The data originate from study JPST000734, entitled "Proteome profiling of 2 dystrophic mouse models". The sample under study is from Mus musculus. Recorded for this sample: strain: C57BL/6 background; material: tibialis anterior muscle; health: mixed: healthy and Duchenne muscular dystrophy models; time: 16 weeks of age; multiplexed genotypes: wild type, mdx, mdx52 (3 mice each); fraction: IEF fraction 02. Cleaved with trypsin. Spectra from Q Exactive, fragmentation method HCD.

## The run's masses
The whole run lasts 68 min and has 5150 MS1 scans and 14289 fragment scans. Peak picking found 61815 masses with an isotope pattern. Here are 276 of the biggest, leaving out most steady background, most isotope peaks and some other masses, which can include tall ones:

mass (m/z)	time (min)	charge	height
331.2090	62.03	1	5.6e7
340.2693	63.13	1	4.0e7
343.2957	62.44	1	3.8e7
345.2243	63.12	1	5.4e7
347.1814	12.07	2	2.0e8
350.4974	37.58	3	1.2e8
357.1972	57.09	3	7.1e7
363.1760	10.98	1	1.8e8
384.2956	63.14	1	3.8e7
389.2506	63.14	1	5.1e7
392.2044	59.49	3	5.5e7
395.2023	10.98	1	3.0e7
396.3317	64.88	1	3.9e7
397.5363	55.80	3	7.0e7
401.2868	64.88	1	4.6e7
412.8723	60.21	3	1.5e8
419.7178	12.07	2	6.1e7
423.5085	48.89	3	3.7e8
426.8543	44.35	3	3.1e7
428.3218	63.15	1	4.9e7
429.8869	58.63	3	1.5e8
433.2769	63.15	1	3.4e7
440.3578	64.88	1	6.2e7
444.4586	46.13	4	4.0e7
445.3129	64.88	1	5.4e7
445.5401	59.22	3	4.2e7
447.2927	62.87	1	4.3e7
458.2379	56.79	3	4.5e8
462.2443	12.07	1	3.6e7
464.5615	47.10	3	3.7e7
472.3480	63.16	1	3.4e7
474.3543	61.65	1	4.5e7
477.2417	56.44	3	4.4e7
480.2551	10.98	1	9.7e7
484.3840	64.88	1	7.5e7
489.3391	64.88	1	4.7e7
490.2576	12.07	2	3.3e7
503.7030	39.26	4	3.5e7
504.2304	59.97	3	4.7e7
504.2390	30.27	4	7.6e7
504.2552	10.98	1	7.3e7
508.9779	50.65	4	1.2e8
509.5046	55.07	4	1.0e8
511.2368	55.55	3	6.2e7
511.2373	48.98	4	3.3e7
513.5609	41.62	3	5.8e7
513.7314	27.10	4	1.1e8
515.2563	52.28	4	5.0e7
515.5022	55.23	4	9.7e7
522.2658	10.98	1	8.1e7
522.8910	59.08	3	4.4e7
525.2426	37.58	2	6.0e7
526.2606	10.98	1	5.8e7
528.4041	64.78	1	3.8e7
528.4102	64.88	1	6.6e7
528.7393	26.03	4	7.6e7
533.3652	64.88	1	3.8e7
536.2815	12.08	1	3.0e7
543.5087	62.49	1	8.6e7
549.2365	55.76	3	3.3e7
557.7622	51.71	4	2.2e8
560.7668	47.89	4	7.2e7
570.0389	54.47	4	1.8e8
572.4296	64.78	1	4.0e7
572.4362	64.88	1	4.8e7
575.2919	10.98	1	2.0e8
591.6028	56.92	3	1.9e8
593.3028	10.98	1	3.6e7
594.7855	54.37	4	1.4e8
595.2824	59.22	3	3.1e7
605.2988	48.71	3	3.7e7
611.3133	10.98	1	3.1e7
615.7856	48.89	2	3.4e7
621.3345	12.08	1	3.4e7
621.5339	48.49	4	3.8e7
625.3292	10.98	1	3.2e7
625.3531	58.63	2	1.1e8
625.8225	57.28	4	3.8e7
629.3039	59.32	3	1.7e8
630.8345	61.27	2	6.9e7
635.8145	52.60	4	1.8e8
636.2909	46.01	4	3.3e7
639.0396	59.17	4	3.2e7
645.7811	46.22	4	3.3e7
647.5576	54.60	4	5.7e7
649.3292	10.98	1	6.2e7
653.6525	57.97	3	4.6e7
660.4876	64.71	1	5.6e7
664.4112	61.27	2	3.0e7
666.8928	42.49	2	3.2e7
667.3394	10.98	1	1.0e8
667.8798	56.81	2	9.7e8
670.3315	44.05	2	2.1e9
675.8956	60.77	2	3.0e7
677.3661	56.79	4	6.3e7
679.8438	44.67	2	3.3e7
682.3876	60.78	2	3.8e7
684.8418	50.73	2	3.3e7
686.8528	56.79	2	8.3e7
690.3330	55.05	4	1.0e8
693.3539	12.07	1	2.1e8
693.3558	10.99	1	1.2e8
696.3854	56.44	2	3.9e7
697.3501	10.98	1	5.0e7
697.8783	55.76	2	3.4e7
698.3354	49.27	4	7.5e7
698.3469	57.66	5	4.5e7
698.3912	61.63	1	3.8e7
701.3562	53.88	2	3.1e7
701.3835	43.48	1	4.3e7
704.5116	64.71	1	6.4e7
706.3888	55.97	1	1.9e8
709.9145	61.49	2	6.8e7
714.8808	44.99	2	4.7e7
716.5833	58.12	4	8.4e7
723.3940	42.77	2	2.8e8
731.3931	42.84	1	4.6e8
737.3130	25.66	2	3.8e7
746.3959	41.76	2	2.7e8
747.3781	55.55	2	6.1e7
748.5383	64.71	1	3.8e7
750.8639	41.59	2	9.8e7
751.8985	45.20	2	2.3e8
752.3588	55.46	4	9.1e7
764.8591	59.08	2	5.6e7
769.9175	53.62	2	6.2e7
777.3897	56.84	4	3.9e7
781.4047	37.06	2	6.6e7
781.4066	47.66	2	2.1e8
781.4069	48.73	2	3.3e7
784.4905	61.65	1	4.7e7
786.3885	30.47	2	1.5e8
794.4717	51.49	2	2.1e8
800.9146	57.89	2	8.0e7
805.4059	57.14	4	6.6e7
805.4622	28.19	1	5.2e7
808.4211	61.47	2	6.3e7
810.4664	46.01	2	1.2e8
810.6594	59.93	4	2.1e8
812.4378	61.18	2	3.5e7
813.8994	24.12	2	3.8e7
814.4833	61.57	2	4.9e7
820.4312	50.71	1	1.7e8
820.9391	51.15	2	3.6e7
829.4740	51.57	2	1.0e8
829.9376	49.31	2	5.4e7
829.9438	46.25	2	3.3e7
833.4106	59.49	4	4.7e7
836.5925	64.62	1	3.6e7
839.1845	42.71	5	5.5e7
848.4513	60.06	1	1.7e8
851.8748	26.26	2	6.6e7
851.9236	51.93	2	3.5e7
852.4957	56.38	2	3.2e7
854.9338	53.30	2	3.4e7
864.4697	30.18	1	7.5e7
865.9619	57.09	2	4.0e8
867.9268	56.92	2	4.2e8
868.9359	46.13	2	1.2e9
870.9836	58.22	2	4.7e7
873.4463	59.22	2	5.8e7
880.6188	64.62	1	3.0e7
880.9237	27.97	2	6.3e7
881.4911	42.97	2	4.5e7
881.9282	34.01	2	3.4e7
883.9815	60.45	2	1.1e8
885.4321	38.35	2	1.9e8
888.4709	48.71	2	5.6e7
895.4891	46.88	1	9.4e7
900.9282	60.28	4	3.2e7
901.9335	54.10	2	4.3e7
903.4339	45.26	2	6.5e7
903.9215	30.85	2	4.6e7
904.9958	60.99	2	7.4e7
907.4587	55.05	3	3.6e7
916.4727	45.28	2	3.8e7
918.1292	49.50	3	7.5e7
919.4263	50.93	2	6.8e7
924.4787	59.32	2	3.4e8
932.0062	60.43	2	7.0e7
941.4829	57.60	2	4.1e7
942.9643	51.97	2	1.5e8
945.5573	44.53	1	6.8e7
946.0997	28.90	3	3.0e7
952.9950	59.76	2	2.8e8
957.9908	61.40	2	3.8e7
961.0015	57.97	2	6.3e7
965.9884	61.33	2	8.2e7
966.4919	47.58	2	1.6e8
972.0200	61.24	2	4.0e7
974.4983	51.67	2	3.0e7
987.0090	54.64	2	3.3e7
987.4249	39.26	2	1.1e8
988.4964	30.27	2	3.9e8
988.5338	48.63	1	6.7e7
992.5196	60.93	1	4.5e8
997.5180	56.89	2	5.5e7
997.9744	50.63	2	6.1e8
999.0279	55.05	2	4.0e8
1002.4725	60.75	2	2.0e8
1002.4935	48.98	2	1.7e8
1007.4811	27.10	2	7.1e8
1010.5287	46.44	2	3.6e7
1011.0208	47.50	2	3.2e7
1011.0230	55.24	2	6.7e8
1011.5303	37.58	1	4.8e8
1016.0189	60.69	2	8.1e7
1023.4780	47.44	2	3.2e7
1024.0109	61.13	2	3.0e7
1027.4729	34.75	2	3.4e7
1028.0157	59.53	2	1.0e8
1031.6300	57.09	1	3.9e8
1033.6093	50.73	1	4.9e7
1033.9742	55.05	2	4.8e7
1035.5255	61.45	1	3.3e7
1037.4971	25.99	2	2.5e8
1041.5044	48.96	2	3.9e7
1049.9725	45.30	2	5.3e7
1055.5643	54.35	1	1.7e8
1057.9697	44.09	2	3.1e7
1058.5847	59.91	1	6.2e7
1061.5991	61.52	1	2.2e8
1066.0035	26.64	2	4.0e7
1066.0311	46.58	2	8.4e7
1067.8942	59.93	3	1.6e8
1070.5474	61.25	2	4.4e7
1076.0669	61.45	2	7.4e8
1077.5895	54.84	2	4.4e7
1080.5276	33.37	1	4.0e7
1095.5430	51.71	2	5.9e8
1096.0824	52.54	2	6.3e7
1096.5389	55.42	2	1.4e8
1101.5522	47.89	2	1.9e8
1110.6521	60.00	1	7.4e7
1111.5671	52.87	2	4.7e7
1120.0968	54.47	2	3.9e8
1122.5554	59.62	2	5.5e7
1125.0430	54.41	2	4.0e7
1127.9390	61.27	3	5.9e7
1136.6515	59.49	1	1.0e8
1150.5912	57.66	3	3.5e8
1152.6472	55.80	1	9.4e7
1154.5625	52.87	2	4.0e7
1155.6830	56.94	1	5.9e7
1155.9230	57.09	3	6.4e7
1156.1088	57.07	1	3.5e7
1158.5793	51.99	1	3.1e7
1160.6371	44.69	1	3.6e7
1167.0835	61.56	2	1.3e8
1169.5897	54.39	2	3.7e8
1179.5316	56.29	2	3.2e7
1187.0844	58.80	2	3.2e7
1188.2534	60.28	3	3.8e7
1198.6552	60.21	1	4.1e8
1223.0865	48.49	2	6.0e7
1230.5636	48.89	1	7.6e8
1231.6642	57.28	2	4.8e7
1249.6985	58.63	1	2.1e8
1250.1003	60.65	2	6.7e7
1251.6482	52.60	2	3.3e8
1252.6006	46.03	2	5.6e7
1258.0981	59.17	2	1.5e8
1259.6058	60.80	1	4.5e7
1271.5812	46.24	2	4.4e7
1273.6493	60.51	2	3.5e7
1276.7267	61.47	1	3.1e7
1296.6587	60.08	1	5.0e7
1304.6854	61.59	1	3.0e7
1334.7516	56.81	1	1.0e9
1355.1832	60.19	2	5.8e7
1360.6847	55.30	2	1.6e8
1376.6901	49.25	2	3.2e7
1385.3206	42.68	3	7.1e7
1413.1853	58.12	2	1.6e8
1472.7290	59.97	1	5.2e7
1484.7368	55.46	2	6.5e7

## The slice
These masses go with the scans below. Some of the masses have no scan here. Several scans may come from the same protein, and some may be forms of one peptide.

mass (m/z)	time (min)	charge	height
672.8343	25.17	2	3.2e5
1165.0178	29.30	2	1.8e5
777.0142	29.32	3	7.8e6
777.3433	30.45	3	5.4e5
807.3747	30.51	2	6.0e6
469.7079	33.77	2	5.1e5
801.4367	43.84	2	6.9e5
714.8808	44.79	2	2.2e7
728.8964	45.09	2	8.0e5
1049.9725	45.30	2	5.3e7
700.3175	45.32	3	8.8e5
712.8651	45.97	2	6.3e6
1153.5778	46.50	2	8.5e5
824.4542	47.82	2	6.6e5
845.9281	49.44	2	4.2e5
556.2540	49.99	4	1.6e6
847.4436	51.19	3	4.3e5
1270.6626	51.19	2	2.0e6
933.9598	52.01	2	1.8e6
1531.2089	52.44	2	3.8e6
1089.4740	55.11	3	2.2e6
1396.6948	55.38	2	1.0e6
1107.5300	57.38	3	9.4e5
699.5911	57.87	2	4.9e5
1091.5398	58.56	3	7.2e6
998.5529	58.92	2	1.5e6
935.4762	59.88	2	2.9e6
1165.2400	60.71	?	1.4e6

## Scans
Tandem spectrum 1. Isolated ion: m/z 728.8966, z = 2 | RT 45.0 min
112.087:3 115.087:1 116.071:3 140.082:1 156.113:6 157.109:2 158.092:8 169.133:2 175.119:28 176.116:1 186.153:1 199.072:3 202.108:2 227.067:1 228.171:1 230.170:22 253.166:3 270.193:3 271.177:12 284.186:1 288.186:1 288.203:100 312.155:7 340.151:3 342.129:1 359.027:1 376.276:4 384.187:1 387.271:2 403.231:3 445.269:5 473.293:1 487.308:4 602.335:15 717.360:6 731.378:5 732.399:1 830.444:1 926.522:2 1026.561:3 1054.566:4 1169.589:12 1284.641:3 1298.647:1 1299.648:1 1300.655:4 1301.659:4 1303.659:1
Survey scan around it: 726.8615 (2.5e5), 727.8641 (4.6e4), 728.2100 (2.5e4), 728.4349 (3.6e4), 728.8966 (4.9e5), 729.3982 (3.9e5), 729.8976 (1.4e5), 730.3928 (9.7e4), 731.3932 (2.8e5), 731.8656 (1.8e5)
Best candidate: no confident match

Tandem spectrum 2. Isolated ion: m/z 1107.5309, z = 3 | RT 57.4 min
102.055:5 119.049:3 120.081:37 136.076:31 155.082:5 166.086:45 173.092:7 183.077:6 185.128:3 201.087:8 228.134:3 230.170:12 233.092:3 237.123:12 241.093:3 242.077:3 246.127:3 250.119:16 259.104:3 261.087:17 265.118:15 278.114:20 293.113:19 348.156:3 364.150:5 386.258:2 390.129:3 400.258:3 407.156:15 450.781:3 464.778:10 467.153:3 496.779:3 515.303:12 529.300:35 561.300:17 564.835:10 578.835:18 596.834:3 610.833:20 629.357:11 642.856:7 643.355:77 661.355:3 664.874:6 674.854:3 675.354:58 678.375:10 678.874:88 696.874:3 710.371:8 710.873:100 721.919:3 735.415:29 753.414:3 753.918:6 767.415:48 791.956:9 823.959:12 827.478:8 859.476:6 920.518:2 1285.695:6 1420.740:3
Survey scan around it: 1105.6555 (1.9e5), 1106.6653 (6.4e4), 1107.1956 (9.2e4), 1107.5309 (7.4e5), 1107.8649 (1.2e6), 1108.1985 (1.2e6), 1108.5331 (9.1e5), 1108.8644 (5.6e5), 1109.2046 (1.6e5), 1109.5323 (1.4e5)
Best candidate: (tmt)-M(ox)K(tmt)EEEVEALLAGQEDSNGC(cam)INYEAF
Conf.: 90%
Identified fragments: {"102.055": "imm. E", "120.081": "imm. F", "136.076": "imm. Y", "166.086": "y(1)+", "173.092": "internal EA-CO", "183.077": "internal EA-H2O", "185.128": "internal AL", "201.087": "internal EA", "228.134": "internal IN", "230.170": "cleaved tag", "237.123": "y(2)+", "241.093": "internal SNG-H2O", "250.119": "internal NY-CO", "259.104": "internal SNG", "265.118": "internal YE-CO", "278.114": "internal NY", "293.113": "internal YE", "348.156": "y(3)-H2O+", "364.150": "internal YEA", "407.156": "internal NYE", "496.779": "b(4)++", "561.300": "b(5)++", "610.833": "b(6)++", "675.354": "b(7)++", "710.873": "b(8)++", "767.415": "b(9)++", "823.959": "b(10)++", "859.476": "b(11)++", "1420.740": "b(8)+"}

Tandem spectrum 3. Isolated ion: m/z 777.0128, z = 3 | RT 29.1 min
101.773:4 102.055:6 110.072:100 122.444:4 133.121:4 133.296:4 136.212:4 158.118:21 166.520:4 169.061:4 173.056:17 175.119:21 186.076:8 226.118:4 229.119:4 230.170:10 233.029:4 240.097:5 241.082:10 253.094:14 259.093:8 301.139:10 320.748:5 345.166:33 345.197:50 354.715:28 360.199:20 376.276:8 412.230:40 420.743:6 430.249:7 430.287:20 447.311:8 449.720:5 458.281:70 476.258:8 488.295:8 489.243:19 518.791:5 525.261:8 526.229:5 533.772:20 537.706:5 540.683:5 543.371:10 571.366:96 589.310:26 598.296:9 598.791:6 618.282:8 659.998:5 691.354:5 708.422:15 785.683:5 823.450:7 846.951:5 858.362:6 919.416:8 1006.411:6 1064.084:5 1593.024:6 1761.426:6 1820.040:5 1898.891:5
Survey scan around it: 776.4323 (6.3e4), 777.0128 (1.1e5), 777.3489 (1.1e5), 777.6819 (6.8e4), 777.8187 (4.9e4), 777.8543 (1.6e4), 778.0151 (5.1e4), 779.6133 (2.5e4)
Best candidate: (tmt)-DLIHDQDEEEEEEEGQR
Conf.: 99%
Identified fragments: {"102.055": "imm. E", "110.072": "imm. H", "175.119": "y(1)+", "230.170": "cleaved tag", "241.082": "internal EE-H2O", "253.094": "internal HD", "259.093": "internal EE", "345.197": "b(1)+", "354.715": "b(4)++", "360.199": "y(3)+", "412.230": "b(5)++", "430.287": "a(2)+", "458.281": "b(2)+", "476.258": "b(6)++", "489.243": "y(4)+", "525.261": "b(7)-NH3++", "533.772": "b(7)++", "543.371": "a(3)+", "571.366": "b(3)+", "598.296": "b(8)++", "618.282": "y(5)+", "708.422": "b(4)+", "823.450": "b(5)+", "858.362": "y(7)-H2O+"}

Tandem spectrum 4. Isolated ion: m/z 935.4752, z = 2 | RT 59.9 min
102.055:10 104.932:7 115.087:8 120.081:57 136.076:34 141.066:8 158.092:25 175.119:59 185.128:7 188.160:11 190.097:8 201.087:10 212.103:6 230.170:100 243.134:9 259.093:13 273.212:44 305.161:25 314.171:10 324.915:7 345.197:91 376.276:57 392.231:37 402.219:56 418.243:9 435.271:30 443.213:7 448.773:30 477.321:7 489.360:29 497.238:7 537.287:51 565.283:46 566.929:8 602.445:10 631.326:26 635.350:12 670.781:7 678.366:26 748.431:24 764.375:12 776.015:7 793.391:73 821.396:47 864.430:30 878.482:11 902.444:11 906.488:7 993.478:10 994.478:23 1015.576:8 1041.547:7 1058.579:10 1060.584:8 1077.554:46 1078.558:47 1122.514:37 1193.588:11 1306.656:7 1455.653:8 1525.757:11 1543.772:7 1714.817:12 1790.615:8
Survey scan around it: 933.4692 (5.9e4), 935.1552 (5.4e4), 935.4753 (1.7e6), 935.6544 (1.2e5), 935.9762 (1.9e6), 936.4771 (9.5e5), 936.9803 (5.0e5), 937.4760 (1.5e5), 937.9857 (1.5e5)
Best candidate: (tmt)-DGYIDAEELAEIFR
Conf.: 99%
Identified fragments: {"102.055": "imm. E", "120.081": "imm. F", "136.076": "imm. Y", "158.092": "y(1)-NH3+", "175.119": "y(1)+", "185.128": "internal LA", "201.087": "internal AE", "230.170": "cleaved tag", "243.134": "internal EL", "259.093": "internal EE", "305.161": "y(2)-NH3+", "314.171": "internal ELA", "345.197": "b(1)+", "402.219": "b(2)+", "418.243": "y(3)-NH3+", "435.271": "y(3)+", "443.213": "internal AEEL", "537.287": "a(3)+", "565.283": "b(3)+", "635.350": "y(5)+", "678.366": "b(4)+", "748.431": "y(6)+", "793.391": "b(5)+", "864.430": "b(6)+", "993.478": "b(7)+", "1077.554": "y(9)+", "1078.558": "y(9)+ isotope", "1122.514": "b(8)+", "1525.757": "y(13)+"}

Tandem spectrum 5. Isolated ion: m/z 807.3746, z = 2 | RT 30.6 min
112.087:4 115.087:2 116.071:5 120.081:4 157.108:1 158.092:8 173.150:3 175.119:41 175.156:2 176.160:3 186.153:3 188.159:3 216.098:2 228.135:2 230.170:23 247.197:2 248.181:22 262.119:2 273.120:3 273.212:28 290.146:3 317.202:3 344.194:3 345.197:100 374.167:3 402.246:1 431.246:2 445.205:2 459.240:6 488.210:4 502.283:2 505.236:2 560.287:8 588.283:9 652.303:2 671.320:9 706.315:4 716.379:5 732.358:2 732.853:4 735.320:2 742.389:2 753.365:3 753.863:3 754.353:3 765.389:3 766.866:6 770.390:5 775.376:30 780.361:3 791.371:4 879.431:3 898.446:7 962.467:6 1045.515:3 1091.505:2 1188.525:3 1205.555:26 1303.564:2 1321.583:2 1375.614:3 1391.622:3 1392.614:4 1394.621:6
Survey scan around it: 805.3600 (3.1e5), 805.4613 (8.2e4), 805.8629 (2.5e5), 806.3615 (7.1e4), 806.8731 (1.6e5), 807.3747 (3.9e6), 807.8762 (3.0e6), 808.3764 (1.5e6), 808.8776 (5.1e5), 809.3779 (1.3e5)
Best candidate: (tmt)-N(deam)NEM(ox)VQFNTDR
Conf.: 98%
Identified fragments: {"112.087": "imm. R-NH3", "120.081": "imm. F", "157.108": "y(1)-H2O+", "158.092": "y(1)-NH3+", "175.119": "y(1)+", "216.098": "internal NT", "228.135": "internal VQ", "230.170": "cleaved tag", "262.119": "internal FN", "273.120": "y(2)-NH3+", "290.146": "y(2)+", "317.202": "a(1)+", "345.197": "b(1)+", "374.167": "y(3)-NH3+", "431.246": "a(2)+", "459.240": "b(2)+", "488.210": "y(4)-NH3+", "505.236": "y(4)+", "560.287": "a(3)+", "588.283": "b(3)+", "652.303": "y(5)+", "671.320": "b(4)-CH4SO+", "735.320": "b(4)+", "770.390": "b(5)-CH4SO+", "775.376": "precursor-CH4SO++", "780.361": "y(6)+", "879.431": "y(7)+", "898.446": "b(6)-CH4SO+", "962.467": "y(8)-CH4SO+", "1045.515": "b(7)-CH4SO+", "1091.505": "b(7)-H2O+", "1205.555": "b(8)-H2O+"}

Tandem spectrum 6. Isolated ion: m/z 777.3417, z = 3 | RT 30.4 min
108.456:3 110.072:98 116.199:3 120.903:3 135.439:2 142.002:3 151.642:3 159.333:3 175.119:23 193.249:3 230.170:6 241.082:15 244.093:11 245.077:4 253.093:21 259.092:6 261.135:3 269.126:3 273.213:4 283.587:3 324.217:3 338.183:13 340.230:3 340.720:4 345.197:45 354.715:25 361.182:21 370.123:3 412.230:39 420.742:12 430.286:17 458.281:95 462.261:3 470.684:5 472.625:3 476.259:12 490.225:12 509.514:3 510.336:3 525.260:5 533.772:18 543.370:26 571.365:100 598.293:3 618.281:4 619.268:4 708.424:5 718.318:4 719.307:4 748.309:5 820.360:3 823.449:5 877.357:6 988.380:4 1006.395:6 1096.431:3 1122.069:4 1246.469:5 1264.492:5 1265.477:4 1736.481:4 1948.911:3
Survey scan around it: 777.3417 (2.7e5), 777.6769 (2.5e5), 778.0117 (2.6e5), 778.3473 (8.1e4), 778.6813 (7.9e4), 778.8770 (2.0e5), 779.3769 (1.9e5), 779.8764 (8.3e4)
Relative to scan 3, this peptide measures about 0.99 Da heavier. Shared peaks include scan 3's b(4)+, b(4)++, b(5)+, b(5)++, b(6)++, b(7)++, b(8)++ and y(1)+. Shifted by that mass: that scan's y(3)+ to 361.182, y(4)+ to 490.225, y(5)+ to 619.268.
Best candidate: (tmt)-DLIHDQDEEEEEEEGQ(deam)R
Conf.: 98%
Identified fragments: {"110.072": "imm. H", "175.119": "y(1)+", "230.170": "cleaved tag", "241.082": "internal EE-H2O", "244.093": "internal DQ", "245.077": "internal DE", "253.093": "internal HD", "259.092": "internal EE", "345.197": "b(1)+", "354.715": "b(4)++", "361.182": "y(3)+", "412.230": "b(5)++", "430.286": "a(2)+", "458.281": "b(2)+", "476.259": "b(6)++", "490.225": "y(4)+", "525.260": "b(7)-NH3++", "533.772": "b(7)++", "543.370": "a(3)+", "571.365": "b(3)+", "598.293": "b(8)++", "619.268": "y(5)+", "708.424": "b(4)+", "748.309": "y(6)+", "823.449": "b(5)+", "877.357": "y(7)+", "988.380": "y(8)-H2O+", "1006.395": "y(8)+", "1246.469": "y(10)-H2O+", "1264.492": "y(10)+"}

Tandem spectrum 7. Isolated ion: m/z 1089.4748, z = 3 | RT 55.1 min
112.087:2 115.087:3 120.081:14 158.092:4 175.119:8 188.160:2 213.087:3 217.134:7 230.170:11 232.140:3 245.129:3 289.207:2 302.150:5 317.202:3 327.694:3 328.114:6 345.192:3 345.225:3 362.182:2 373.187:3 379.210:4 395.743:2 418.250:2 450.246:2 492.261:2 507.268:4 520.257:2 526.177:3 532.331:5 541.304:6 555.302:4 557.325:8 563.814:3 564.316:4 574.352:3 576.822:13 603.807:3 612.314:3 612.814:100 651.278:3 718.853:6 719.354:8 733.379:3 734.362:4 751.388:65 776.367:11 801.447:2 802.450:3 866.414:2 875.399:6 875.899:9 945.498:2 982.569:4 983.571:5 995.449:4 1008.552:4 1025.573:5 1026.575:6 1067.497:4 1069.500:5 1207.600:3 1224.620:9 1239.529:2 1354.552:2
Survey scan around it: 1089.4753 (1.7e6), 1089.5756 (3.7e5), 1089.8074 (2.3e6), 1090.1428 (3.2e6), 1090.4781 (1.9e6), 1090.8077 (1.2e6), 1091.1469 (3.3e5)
Best candidate: (tmt)-STRPFSGFDPDDM(ox)DVDEDEDPFGAFGR
Conf.: 99%
Identified fragments: {"112.087": "imm. R-NH3", "120.081": "imm. F", "158.092": "y(1)-NH3+", "175.119": "y(1)+", "213.087": "internal DP", "217.134": "internal PF-CO", "230.170": "cleaved tag", "232.140": "y(2)+", "245.129": "internal PF", "289.207": "a(1)+", "302.150": "internal PFG", "317.202": "b(1)+", "327.694": "b(4)-NH3++", "328.114": "internal DPD", "362.182": "y(3)-NH3+", "373.187": "internal PFGA", "379.210": "y(3)+", "418.250": "b(2)+", "450.246": "y(4)+", "507.268": "y(5)+", "520.257": "internal PFGAF", "555.302": "b(8)++", "557.325": "b(3)-NH3+", "574.352": "b(3)+", "603.807": "b(9)-H2O++", "612.814": "b(9)++", "651.278": "internal PFSGFD", "718.853": "b(11)++", "719.354": "b(11)++ isotope", "734.362": "y(7)-NH3+", "751.388": "y(7)+", "776.367": "b(12)++", "801.447": "b(5)-NH3+", "866.414": "y(8)+", "945.498": "b(7)-NH3+", "995.449": "y(9)+", "1207.600": "b(9)-NH3+", "1224.620": "b(9)+", "1239.529": "y(11)+", "1354.552": "y(12)+"}

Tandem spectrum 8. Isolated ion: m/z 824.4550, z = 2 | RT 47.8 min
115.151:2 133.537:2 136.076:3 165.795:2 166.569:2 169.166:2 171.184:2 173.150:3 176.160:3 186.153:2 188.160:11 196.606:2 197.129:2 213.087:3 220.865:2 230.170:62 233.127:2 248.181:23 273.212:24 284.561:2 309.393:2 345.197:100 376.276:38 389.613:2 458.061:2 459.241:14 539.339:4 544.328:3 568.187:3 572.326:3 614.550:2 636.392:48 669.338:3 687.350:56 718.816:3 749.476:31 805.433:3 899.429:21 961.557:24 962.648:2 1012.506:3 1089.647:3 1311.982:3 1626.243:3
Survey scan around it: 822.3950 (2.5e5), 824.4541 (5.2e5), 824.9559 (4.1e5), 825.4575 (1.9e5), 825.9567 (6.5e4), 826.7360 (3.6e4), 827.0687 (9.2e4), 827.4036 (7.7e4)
Best candidate: (tmt)-N(deam)NLDPDLPYK(tmt)
Conf.: 98%
Identified fragments: {"136.076": "imm. Y", "213.087": "internal DP", "230.170": "cleaved tag", "345.197": "b(1)+", "376.276": "y(1)+", "459.241": "b(2)+", "539.339": "y(2)+", "544.328": "a(3)+", "572.326": "b(3)+", "636.392": "y(3)+", "669.338": "b(4)-H2O+", "687.350": "b(4)+", "749.476": "y(4)+", "899.429": "b(6)+", "961.557": "y(6)+", "1012.506": "b(7)+"}

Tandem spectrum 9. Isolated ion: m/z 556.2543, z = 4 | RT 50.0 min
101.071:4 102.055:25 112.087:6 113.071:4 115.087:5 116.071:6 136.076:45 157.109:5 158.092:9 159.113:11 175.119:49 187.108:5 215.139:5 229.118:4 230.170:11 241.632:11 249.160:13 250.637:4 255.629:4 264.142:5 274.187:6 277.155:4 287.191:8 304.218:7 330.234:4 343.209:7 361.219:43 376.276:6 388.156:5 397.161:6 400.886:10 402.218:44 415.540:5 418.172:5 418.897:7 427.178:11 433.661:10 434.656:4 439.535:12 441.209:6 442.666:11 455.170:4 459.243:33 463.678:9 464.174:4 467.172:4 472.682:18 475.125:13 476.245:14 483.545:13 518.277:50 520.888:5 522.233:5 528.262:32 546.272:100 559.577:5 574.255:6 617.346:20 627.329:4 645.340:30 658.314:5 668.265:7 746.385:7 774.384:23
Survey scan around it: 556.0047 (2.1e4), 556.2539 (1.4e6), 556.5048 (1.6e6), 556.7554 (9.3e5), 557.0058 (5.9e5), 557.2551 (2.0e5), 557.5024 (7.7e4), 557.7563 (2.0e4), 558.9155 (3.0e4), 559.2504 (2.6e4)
Best candidate: (tmt)-GDGSVELYLDC(cam)AQADSVR, carrying a calcium ion in place of two protons (+37.947 Da) at an undetermined site
Conf.: 90%
Identified fragments: {"101.071": "imm. Q", "102.055": "imm. E", "112.087": "imm. R-NH3", "136.076": "imm. Y", "157.109": "y(1)-H2O+", "158.092": "y(1)-NH3+", "159.113": "internal SV-CO", "175.119": "y(1)+", "187.108": "internal SV", "229.118": "internal VE", "230.170": "cleaved tag", "249.160": "internal LY-CO", "274.187": "y(2)+", "277.155": "internal LY", "287.191": "b(1)+", "343.209": "y(3)-H2O+", "361.219": "y(3)+", "402.218": "b(2)+", "459.243": "b(3)+", "476.245": "y(4)+", "518.277": "a(4)+", "528.262": "b(4)-H2O+", "546.272": "b(4)+", "617.346": "a(5)+", "627.329": "b(5)-H2O+", "645.340": "b(5)+", "658.314": "y(6)-NH3+", "668.265": "y(11)++", "746.385": "y(7)+", "774.384": "b(6)+"}

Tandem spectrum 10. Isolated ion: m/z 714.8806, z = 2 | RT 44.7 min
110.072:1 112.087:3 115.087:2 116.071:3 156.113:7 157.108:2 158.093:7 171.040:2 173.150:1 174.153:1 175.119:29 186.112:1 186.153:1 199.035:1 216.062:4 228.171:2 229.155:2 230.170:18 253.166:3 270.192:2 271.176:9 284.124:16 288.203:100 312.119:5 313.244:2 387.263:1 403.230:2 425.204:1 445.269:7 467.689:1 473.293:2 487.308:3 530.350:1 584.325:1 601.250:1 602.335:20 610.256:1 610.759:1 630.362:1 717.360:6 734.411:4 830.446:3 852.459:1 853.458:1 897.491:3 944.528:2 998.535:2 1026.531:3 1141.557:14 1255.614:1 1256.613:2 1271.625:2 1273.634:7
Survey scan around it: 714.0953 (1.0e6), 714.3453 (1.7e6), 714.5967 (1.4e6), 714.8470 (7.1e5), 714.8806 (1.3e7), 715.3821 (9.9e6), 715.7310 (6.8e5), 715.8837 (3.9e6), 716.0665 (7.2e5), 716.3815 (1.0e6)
Best candidate: (tmt)-GM(ox)VYM(ox)VQALR
Conf.: 50%
Identified fragments: {"112.087": "imm. R-NH3", "157.108": "y(1)-H2O+", "158.093": "y(1)-NH3+", "175.119": "y(1)+", "230.170": "cleaved tag", "270.192": "y(2)-H2O+", "271.176": "y(2)-NH3+", "288.203": "y(2)+", "487.308": "y(4)+", "1141.557": "b(8)+"}

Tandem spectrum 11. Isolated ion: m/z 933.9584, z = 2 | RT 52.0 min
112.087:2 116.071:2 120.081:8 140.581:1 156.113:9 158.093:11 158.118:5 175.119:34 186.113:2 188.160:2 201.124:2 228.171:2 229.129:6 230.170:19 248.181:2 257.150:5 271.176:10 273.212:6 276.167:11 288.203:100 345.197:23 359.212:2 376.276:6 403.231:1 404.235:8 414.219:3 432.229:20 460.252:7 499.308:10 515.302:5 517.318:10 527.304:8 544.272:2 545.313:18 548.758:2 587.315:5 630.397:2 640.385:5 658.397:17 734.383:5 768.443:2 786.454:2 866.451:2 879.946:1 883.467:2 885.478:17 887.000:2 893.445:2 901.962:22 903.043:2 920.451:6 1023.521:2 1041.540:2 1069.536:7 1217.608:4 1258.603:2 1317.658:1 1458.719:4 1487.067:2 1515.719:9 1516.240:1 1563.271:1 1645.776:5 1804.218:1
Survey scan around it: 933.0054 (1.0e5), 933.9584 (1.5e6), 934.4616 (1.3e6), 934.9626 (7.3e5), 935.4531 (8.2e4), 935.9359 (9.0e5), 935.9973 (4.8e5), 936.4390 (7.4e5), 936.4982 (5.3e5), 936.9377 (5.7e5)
Best candidate: (tmt)-DSLLQD(-h2o)GEFTM(ox)DLR
Conf.: 85%
Identified fragments: {"112.087": "imm. R-NH3", "120.081": "imm. F", "158.093": "y(1)-NH3+", "175.119": "y(1)+", "201.124": "internal SL", "230.170": "cleaved tag", "271.176": "y(2)-NH3+", "288.203": "y(2)+", "345.197": "b(1)+", "403.231": "y(3)+", "404.235": "a(2)+", "414.219": "b(2)-H2O+", "432.229": "b(2)+", "517.318": "a(3)+", "527.304": "b(3)-H2O+", "545.313": "b(3)+", "587.315": "y(5)-CH4SO+", "630.397": "a(4)+", "640.385": "b(4)-H2O+", "658.397": "b(4)+", "734.383": "y(6)-CH4SO+", "768.443": "b(5)-H2O+", "786.454": "b(5)+", "866.451": "b(6)-NH3+", "883.467": "b(6)+", "901.962": "precursor-CH4SO++", "920.451": "y(8)-CH4SO+", "1041.540": "a(8)+", "1069.536": "b(8)+", "1258.603": "y(11)-CH4SO+", "1317.658": "b(10)+", "1458.719": "y(13)-CH4SO+", "1515.719": "b(12)-CH4SO+"}

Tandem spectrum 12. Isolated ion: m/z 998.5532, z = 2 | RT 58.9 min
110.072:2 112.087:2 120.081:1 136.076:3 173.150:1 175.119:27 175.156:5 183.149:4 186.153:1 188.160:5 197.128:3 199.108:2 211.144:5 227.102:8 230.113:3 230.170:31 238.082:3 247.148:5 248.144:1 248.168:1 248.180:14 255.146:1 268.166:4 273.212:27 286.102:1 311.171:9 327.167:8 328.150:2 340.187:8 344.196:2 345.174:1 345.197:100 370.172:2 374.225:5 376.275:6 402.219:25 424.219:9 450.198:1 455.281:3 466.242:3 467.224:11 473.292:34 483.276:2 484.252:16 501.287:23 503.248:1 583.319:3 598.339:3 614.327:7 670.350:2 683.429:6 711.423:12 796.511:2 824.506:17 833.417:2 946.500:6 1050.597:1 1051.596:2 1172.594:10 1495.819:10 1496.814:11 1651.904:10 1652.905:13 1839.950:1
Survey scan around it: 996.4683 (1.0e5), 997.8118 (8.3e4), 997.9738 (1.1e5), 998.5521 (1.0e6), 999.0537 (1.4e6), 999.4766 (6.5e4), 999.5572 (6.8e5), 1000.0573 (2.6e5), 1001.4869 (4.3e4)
Best candidate: (tmt)-N(deam)GVPLLPELYSVPPDR
Conf.: 99%
Identified fragments: {"112.087": "imm. R-NH3", "136.076": "imm. Y", "175.119": "y(1)+", "183.149": "internal PL-CO", "197.128": "internal VP", "199.108": "internal PE-CO", "211.144": "internal PL", "227.102": "internal PE", "230.170": "cleaved tag", "340.187": "internal LPE", "345.197": "b(1)+", "370.172": "y(3)-NH3+", "374.225": "a(2)+", "402.219": "b(2)+", "466.242": "y(4)-H2O+", "467.224": "y(4)-NH3+", "473.292": "a(3)+", "483.276": "b(3)-H2O+", "484.252": "y(4)+", "501.287": "b(3)+", "503.248": "internal PELY", "583.319": "y(5)+", "598.339": "b(4)+", "670.350": "y(6)+", "683.429": "a(5)+", "711.423": "b(5)+", "796.511": "a(6)+", "824.506": "b(6)+", "833.417": "y(7)+", "946.500": "y(8)+", "1050.597": "b(8)+", "1051.596": "b(8)+ isotope", "1172.594": "y(10)+", "1495.819": "y(13)+", "1496.814": "y(13)+ isotope", "1651.904": "y(15)+", "1652.905": "y(15)+ isotope"}

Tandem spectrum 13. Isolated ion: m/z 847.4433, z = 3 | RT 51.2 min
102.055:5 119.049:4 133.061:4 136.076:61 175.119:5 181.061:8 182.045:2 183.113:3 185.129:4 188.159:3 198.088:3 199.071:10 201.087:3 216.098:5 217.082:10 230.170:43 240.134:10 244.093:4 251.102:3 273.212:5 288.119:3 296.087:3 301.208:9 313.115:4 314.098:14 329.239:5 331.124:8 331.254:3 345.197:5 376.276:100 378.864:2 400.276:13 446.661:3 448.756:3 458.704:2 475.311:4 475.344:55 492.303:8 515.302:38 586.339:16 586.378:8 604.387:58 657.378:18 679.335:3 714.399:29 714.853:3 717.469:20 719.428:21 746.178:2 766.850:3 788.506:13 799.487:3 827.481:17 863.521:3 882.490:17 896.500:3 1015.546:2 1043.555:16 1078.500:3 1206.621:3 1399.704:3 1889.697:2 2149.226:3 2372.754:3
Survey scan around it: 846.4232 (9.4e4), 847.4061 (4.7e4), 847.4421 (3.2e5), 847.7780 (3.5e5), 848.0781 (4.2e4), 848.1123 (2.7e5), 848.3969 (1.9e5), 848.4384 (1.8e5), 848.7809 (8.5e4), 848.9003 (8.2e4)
Best candidate: (tmt)-AVN(deam)AAGLSEYSQDSEAIEVK(tmt)
Conf.: 99%
Identified fragments: {"102.055": "imm. E", "136.076": "imm. Y", "185.129": "internal AI", "198.088": "internal SQ-H2O", "199.071": "internal SE-H2O", "201.087": "internal EA", "216.098": "internal SQ", "217.082": "internal SE", "230.170": "cleaved tag", "244.093": "internal QD", "251.102": "internal YS", "273.212": "a(1)+", "288.119": "internal SEA", "301.208": "b(1)+", "313.115": "internal SQD-H2O", "331.124": "internal SQD", "376.276": "y(1)+", "400.276": "b(2)+", "475.344": "y(2)+", "515.302": "b(3)+", "586.339": "b(4)+", "586.378": "y(3)-H2O+", "604.387": "y(3)+", "657.378": "b(5)+", "714.399": "b(6)+", "717.469": "y(4)+", "788.506": "y(5)+", "799.487": "a(7)+", "827.481": "b(7)+", "896.500": "b(8)-H2O+", "1043.555": "b(9)+", "1206.621": "b(10)+"}

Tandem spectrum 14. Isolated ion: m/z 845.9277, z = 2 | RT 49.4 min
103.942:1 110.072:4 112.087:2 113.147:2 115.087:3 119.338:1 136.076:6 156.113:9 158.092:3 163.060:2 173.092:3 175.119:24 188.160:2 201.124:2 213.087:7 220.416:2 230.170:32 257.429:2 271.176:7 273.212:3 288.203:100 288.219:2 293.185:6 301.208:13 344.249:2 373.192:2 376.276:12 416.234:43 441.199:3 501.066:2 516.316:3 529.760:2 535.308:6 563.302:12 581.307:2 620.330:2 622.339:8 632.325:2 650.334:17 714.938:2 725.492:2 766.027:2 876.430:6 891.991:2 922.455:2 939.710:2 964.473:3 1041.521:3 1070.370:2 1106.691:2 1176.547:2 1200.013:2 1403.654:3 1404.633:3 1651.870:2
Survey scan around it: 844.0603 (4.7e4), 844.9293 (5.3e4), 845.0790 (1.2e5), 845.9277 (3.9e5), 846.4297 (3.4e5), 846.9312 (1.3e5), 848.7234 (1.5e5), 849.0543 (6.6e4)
Best candidate: (tmt)-ADFSPESPDLDLR
Conf.: 99%
Identified fragments: {"112.087": "imm. R-NH3", "158.092": "y(1)-NH3+", "175.119": "y(1)+", "213.087": "internal PD", "230.170": "cleaved tag", "271.176": "y(2)-NH3+", "273.212": "a(1)+", "288.203": "y(2)+", "301.208": "b(1)+", "416.234": "b(2)+", "441.199": "internal PDLD", "516.316": "y(4)+", "535.308": "a(3)+", "563.302": "b(3)+", "622.339": "a(4)+", "632.325": "b(4)-H2O+", "650.334": "b(4)+", "876.430": "b(6)+", "1041.521": "y(9)+", "1403.654": "b(11)+"}

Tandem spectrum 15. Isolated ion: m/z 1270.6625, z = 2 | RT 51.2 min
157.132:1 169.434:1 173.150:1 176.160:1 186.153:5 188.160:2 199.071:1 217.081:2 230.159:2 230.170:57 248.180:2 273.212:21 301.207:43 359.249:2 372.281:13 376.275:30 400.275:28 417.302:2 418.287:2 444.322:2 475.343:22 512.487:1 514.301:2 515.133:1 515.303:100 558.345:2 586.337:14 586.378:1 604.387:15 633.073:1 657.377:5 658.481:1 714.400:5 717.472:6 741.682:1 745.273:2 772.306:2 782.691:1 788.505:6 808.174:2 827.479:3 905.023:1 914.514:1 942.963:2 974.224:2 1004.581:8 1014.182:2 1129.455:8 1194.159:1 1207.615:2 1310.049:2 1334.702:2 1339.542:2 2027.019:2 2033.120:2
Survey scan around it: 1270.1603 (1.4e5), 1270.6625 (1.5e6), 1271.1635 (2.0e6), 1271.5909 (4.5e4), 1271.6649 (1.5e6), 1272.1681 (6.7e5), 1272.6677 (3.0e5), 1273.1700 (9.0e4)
Same neutral mass as scan 13, in a different charge state and at about the same time. The peaks in common include scan 13's b(5)+, b(6)+, b(7)+, y(1)+, y(2)+, y(3)+, y(4)+ and y(5)+.
Best candidate: (tmt)-AVN(deam)AAGLSEYSQDSEAIEVK(tmt)
Conf.: 99%
Identified fragments: {"199.071": "internal SE-H2O", "217.081": "internal SE", "230.170": "cleaved tag", "273.212": "a(1)+", "301.207": "b(1)+", "359.249": "y(1)-NH3+", "372.281": "a(2)+", "376.275": "y(1)+", "400.275": "b(2)+", "475.343": "y(2)+", "515.303": "b(3)+", "558.345": "a(4)+", "586.337": "b(4)+", "586.378": "y(3)-H2O+", "604.387": "y(3)+", "657.377": "b(5)+", "714.400": "b(6)+", "717.472": "y(4)+", "788.505": "y(5)+", "827.479": "b(7)+", "914.514": "b(8)+", "1004.581": "y(7)+", "1334.702": "y(10)+"}

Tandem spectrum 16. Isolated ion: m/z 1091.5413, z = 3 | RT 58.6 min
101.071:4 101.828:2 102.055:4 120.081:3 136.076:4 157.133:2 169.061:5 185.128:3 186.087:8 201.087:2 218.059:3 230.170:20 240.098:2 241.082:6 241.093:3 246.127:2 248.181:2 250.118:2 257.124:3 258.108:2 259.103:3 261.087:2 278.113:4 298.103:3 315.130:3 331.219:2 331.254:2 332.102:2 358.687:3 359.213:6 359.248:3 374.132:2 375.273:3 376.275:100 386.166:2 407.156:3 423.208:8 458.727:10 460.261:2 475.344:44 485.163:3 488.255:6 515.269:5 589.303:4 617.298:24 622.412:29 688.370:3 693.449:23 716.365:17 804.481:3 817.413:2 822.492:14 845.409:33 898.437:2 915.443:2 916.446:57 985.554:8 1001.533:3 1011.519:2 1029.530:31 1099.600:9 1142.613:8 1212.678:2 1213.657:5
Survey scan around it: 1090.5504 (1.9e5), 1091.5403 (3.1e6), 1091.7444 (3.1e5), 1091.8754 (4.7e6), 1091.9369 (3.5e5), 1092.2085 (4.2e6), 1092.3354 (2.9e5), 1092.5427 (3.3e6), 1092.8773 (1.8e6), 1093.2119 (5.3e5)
Best candidate: (tmt)-EEEVEALLAGQEDSNGC(cam)INYEAFVK(tmt)
Conf.: 99%
Identified fragments: {"101.071": "imm. Q", "102.055": "imm. E", "120.081": "imm. F", "136.076": "imm. Y", "157.133": "internal AL-CO", "185.128": "internal AL", "186.087": "internal GQ", "201.087": "internal EA", "218.059": "internal GC(cam)", "230.170": "cleaved tag", "240.098": "internal QE-H2O", "241.093": "internal SNG-H2O", "250.118": "internal NY-CO", "257.124": "internal AGQ", "258.108": "internal QE", "259.103": "internal SNG", "278.113": "internal NY", "315.130": "internal GQE", "331.219": "a(1)+", "332.102": "internal NGC(cam)", "359.213": "b(1)+", "359.248": "y(1)-NH3+", "374.132": "internal DSNG", "376.275": "y(1)+", "386.166": "internal AGQE", "407.156": "internal NYE", "460.261": "a(2)+", "475.344": "y(2)+", "488.255": "b(2)+", "589.303": "a(3)+", "617.298": "b(3)+", "622.412": "y(3)+", "688.370": "a(4)+", "693.449": "y(4)+", "716.365": "b(4)+", "804.481": "y(5)-H2O+", "817.413": "a(5)+", "822.492": "y(5)+", "845.409": "b(5)+", "898.437": "b(6)-H2O+", "916.446": "b(6)+", "985.554": "y(6)+", "1001.533": "a(7)+", "1011.519": "b(7)-H2O+", "1029.530": "b(7)+", "1099.600": "y(7)+", "1142.613": "b(8)+", "1212.678": "y(8)+", "1213.657": "b(9)+"}

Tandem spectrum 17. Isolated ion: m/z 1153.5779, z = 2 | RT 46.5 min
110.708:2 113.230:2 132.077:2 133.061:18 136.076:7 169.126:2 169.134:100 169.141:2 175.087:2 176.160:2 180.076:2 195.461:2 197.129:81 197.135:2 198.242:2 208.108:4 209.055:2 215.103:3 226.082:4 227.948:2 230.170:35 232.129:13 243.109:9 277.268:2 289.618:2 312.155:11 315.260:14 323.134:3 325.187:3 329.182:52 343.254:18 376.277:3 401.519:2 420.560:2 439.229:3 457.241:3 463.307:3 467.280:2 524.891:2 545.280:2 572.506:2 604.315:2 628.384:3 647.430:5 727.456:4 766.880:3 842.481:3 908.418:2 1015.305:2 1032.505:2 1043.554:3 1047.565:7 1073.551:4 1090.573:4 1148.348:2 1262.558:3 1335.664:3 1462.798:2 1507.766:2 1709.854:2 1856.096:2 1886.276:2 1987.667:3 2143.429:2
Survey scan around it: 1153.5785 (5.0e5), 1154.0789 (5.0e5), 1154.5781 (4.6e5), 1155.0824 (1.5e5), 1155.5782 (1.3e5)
Best candidate: (tmt)-IPSTVDSNYQQSSVNQPVN
Conf.: 99%
Identified fragments: {"133.061": "y(1)+", "136.076": "imm. Y", "215.103": "y(2)-NH3+", "230.170": "cleaved tag", "232.129": "y(2)+", "312.155": "y(3)-NH3+", "315.260": "a(1)+", "325.187": "internal QPV", "329.182": "y(3)+", "343.254": "b(1)+", "439.229": "y(4)-H2O+", "457.241": "y(4)+", "628.384": "b(4)+", "727.456": "b(5)+", "842.481": "b(6)+", "1043.554": "b(8)+"}

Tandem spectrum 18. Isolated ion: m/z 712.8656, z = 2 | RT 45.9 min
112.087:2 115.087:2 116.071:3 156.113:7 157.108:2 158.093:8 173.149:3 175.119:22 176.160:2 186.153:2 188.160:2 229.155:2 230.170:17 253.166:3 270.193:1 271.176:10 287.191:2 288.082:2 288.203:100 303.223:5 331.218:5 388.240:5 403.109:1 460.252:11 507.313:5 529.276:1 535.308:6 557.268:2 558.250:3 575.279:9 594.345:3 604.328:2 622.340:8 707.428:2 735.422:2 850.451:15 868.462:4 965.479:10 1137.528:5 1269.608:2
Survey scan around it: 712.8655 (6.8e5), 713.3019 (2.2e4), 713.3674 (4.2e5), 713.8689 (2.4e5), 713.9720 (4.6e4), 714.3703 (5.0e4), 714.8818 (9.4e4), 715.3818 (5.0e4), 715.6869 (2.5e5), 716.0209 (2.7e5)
Best candidate: (tmt)-TGFSLDN(deam)GDLR
Conf.: 99%
Identified fragments: {"112.087": "imm. R-NH3", "157.108": "y(1)-H2O+", "158.093": "y(1)-NH3+", "175.119": "y(1)+", "230.170": "cleaved tag", "270.193": "y(2)-H2O+", "271.176": "y(2)-NH3+", "288.082": "internal DN(deam)G", "288.203": "y(2)+", "303.223": "a(1)+", "331.218": "b(1)+", "388.240": "b(2)+", "403.109": "internal DN(deam)GD", "460.252": "y(4)+", "507.313": "a(3)+", "535.308": "b(3)+", "557.268": "y(5)-H2O+", "558.250": "y(5)-NH3+", "575.279": "y(5)+", "594.345": "a(4)+", "604.328": "b(4)-H2O+", "622.340": "b(4)+", "707.428": "a(5)+", "735.422": "b(5)+", "850.451": "b(6)+", "965.479": "b(7)+", "1137.528": "b(9)+"}

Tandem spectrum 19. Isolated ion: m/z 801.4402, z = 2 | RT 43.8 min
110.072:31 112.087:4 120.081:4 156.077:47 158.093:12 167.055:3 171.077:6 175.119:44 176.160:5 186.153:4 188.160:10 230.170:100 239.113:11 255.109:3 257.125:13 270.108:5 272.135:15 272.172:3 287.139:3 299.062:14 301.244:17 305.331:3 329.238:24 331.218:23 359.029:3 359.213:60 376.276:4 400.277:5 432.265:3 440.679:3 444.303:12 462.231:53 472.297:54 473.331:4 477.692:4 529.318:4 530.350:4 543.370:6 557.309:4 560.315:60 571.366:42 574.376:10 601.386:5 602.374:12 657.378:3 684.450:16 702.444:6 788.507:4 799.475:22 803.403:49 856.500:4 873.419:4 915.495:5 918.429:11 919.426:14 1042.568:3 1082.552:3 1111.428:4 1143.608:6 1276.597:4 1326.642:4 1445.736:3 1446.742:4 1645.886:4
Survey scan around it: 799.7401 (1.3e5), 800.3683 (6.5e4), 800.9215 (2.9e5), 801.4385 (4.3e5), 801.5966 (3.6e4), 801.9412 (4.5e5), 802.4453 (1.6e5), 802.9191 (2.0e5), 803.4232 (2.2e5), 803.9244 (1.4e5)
Best candidate: (tmt)-ELVLN(deam)GADTAVNR
Conf.: 99%
Identified fragments: {"112.087": "imm. R-NH3", "158.093": "y(1)-NH3+", "175.119": "y(1)+", "230.170": "cleaved tag", "272.135": "y(2)-NH3+", "331.218": "a(1)+", "359.213": "b(1)+", "444.303": "a(2)+", "472.297": "b(2)+", "543.370": "a(3)+", "560.315": "y(5)+", "571.366": "b(3)+", "684.450": "b(4)+", "799.475": "b(5)+", "803.403": "y(8)+", "856.500": "b(6)+", "918.429": "y(9)+", "1042.568": "b(8)+", "1143.608": "b(9)+"}

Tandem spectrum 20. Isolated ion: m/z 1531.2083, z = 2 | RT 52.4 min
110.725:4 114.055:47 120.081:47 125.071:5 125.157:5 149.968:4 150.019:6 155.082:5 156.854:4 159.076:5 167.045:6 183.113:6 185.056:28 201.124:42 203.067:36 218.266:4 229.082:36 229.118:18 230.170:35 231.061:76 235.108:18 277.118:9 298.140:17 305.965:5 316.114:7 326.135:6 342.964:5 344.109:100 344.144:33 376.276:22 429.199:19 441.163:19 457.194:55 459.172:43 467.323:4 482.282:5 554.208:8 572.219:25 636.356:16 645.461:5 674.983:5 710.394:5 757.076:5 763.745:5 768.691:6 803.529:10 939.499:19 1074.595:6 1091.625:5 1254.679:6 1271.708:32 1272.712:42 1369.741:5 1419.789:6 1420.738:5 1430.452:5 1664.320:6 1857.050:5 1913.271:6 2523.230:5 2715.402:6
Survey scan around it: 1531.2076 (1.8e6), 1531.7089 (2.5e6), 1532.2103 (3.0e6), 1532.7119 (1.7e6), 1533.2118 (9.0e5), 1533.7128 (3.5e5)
Best candidate: (ac)-ADDLDFETGDAGASATFPM(ox)QC(cam)SALRK(tmt)
Conf.: 90%
Identified fragments: {"114.055": "b(1)+", "120.081": "imm. F", "229.082": "b(2)+", "230.170": "cleaved tag", "316.114": "a(3)+", "344.109": "b(3)+", "344.144": "internal DDL", "376.276": "y(1)+", "429.199": "a(4)+", "457.194": "b(4)+", "459.172": "internal DDLD", "554.208": "b(5)-H2O+", "572.219": "b(5)+", "645.461": "y(3)+", "803.529": "y(5)+", "1074.595": "y(7)-NH3+", "1091.625": "y(7)+", "1271.708": "y(9)-CH4SO+", "1272.712": "y(9)-CH4SO+ isotope"}

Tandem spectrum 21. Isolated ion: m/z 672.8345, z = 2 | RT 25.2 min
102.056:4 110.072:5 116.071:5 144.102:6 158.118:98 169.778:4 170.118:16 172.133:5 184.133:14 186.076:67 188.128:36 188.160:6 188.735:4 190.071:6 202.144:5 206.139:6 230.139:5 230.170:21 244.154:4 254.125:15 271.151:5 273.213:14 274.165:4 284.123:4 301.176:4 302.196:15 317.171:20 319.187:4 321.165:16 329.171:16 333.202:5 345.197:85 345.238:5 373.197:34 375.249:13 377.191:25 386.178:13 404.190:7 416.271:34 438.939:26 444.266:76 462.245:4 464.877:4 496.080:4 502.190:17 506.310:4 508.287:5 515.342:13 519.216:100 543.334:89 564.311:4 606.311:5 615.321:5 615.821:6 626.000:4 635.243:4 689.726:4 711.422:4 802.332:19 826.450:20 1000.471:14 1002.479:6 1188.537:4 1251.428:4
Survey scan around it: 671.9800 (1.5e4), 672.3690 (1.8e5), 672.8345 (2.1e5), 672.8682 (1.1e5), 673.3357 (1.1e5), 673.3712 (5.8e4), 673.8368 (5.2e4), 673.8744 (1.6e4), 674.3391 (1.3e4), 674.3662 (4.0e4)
Best candidate: (tmt)-DVVPADNRDD
Conf.: 99%
Identified fragments: {"230.170": "cleaved tag", "271.151": "internal NR", "284.123": "internal PAD", "345.197": "b(1)+", "386.178": "internal DNR", "416.271": "a(2)+", "444.266": "b(2)+", "502.190": "y(4)-NH3+", "515.342": "a(3)+", "519.216": "y(4)+", "543.334": "b(3)+", "606.311": "b(9)++", "711.422": "b(5)+", "802.332": "y(7)+", "826.450": "b(6)+", "1000.471": "y(9)+"}

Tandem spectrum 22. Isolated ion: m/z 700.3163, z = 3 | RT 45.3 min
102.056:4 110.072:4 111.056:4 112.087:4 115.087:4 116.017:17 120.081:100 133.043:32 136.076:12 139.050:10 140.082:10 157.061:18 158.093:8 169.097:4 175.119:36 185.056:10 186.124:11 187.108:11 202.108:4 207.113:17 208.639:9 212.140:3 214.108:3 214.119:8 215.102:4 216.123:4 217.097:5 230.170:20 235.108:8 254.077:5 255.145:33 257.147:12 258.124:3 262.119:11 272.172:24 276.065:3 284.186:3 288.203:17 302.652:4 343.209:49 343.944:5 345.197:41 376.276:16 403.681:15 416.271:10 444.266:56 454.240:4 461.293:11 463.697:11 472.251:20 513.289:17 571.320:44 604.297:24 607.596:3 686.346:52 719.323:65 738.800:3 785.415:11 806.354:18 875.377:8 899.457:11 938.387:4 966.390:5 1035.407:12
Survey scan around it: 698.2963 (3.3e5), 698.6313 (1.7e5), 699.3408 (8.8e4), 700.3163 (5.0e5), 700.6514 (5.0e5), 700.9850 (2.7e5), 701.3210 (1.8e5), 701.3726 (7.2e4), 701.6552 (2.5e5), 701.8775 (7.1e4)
Best candidate: (tmt)-DVC(cam)DSC(cam)SFNVDVEAPR
Conf.: 99%
Identified fragments: {"102.056": "imm. E", "112.087": "imm. R-NH3", "120.081": "imm. F", "133.043": "imm. C(cam)", "158.093": "y(1)-NH3+", "169.097": "internal AP", "175.119": "y(1)+", "186.124": "internal NV-CO", "187.108": "internal VD-CO", "207.113": "internal SF-CO", "214.119": "internal NV", "215.102": "internal VD", "217.097": "internal SF-H2O", "230.170": "cleaved tag", "235.108": "internal SF", "255.145": "y(2)-NH3+", "262.119": "internal FN", "272.172": "y(2)+", "276.065": "internal C(cam)D", "343.209": "y(3)+", "345.197": "b(1)+", "416.271": "a(2)+", "444.266": "b(2)+", "454.240": "y(4)-H2O+", "472.251": "y(4)+", "571.320": "y(5)+", "604.297": "b(3)+", "686.346": "y(6)+", "719.323": "b(4)+", "785.415": "y(7)+", "806.354": "b(5)+", "899.457": "y(8)+", "938.387": "a(6)+", "966.390": "b(6)+", "1035.407": "b(7)-H2O+"}

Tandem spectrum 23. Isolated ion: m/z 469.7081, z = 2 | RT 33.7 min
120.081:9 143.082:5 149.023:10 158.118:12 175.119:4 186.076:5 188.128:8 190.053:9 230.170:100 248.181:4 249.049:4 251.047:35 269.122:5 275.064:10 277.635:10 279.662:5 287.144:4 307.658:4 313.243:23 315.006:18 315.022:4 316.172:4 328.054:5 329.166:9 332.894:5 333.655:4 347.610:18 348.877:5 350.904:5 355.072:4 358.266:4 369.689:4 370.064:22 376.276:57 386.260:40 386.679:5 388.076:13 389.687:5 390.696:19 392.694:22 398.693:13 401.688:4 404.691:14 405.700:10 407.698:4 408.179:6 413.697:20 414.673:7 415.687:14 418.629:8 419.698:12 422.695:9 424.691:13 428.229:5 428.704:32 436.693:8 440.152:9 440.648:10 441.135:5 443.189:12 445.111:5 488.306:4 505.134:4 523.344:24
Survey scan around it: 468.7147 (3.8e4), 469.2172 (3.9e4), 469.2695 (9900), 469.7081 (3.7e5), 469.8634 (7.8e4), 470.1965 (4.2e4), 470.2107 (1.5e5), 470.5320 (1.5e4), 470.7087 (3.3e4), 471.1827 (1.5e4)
Best candidate: no peptide assigned

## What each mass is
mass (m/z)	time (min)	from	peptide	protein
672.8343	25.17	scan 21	(tmt)-DVVPADNRDD	Ryr1
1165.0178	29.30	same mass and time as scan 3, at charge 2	(tmt)-DLIHDQDEEEEEEEGQR	Nsfl1c
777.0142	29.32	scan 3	(tmt)-DLIHDQDEEEEEEEGQR	Nsfl1c
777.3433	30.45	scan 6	(tmt)-DLIHDQDEEEEEEEGQ(deam)R	Nsfl1c
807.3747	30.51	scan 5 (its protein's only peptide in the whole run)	(tmt)-N(deam)NEM(ox)VQFNTDR	Myot (rests on one peptide)
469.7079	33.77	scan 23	unlabelled	-
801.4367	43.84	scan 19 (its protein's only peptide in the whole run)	(tmt)-ELVLN(deam)GADTAVNR	Herc4 (rests on one peptide)
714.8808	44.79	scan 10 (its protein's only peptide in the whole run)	(tmt)-GM(ox)VYM(ox)VQALR (uncertain)	Gfod2, if the peptide is right (rests on one peptide)
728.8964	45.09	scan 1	unlabelled	-
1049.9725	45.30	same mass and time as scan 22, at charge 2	(tmt)-DVC(cam)DSC(cam)SFNVDVEAPR	Mybpc2
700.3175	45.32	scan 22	(tmt)-DVC(cam)DSC(cam)SFNVDVEAPR	Mybpc2
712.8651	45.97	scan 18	(tmt)-TGFSLDN(deam)GDLR	Nsfl1c
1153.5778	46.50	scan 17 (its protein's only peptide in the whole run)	(tmt)-IPSTVDSNYQQSSVNQPVN	Myot (rests on one peptide)
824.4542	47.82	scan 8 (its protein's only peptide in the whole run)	(tmt)-N(deam)NLDPDLPYK(tmt)	Dhrs7 (rests on one peptide)
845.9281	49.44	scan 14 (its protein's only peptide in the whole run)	(tmt)-ADFSPESPDLDLR	Pgghg (rests on one peptide)
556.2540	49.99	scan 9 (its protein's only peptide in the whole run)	(tmt)-GDGSVELYLDC(cam)AQADSVR, carrying a calcium ion in place of two protons (+37.947 Da) at an undetermined site	Thbs4 (rests on one peptide)
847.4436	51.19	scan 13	(tmt)-AVN(deam)AAGLSEYSQDSEAIEVK(tmt)	Myom1
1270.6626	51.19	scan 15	(tmt)-AVN(deam)AAGLSEYSQDSEAIEVK(tmt)	Myom1
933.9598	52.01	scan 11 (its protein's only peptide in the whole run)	(tmt)-DSLLQD(-h2o)GEFTM(ox)DLR	Pfn1 (rests on one peptide)
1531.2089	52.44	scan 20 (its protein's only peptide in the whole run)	(ac)-ADDLDFETGDAGASATFPM(ox)QC(cam)SALRK(tmt)	Ptms (rests on one peptide)
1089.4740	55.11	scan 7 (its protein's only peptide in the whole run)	(tmt)-STRPFSGFDPDDM(ox)DVDEDEDPFGAFGR	Dnajb5 (rests on one peptide)
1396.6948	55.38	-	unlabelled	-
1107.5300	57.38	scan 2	(tmt)-M(ox)K(tmt)EEEVEALLAGQEDSNGC(cam)INYEAF	Myl1
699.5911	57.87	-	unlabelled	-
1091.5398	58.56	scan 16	(tmt)-EEEVEALLAGQEDSNGC(cam)INYEAFVK(tmt)	Myl1
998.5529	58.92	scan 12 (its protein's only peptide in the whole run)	(tmt)-N(deam)GVPLLPELYSVPPDR	Phka1 (rests on one peptide)
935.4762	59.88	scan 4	(tmt)-DGYIDAEELAEIFR	Tnnc2
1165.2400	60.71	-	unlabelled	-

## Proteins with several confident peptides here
- Scans 2 and 16: 2 peptides of Myosin light chain 1/3, skeletal muscle isoform (Myl1, P05977). These scans cover residues 157-183 of its 188 residues.
- Scans 3, 6 and 18: 2 peptides of NSFL1 cofactor p47 (Nsfl1c, Q9CZ44). These scans cover residues 77-93 and 189-199 of its 370 residues.
- Scans 5 and 17: 2 peptides of Myotilin (Myot, Q9JIF9). These scans cover residues 111-129 and 383-393 of its 496 residues.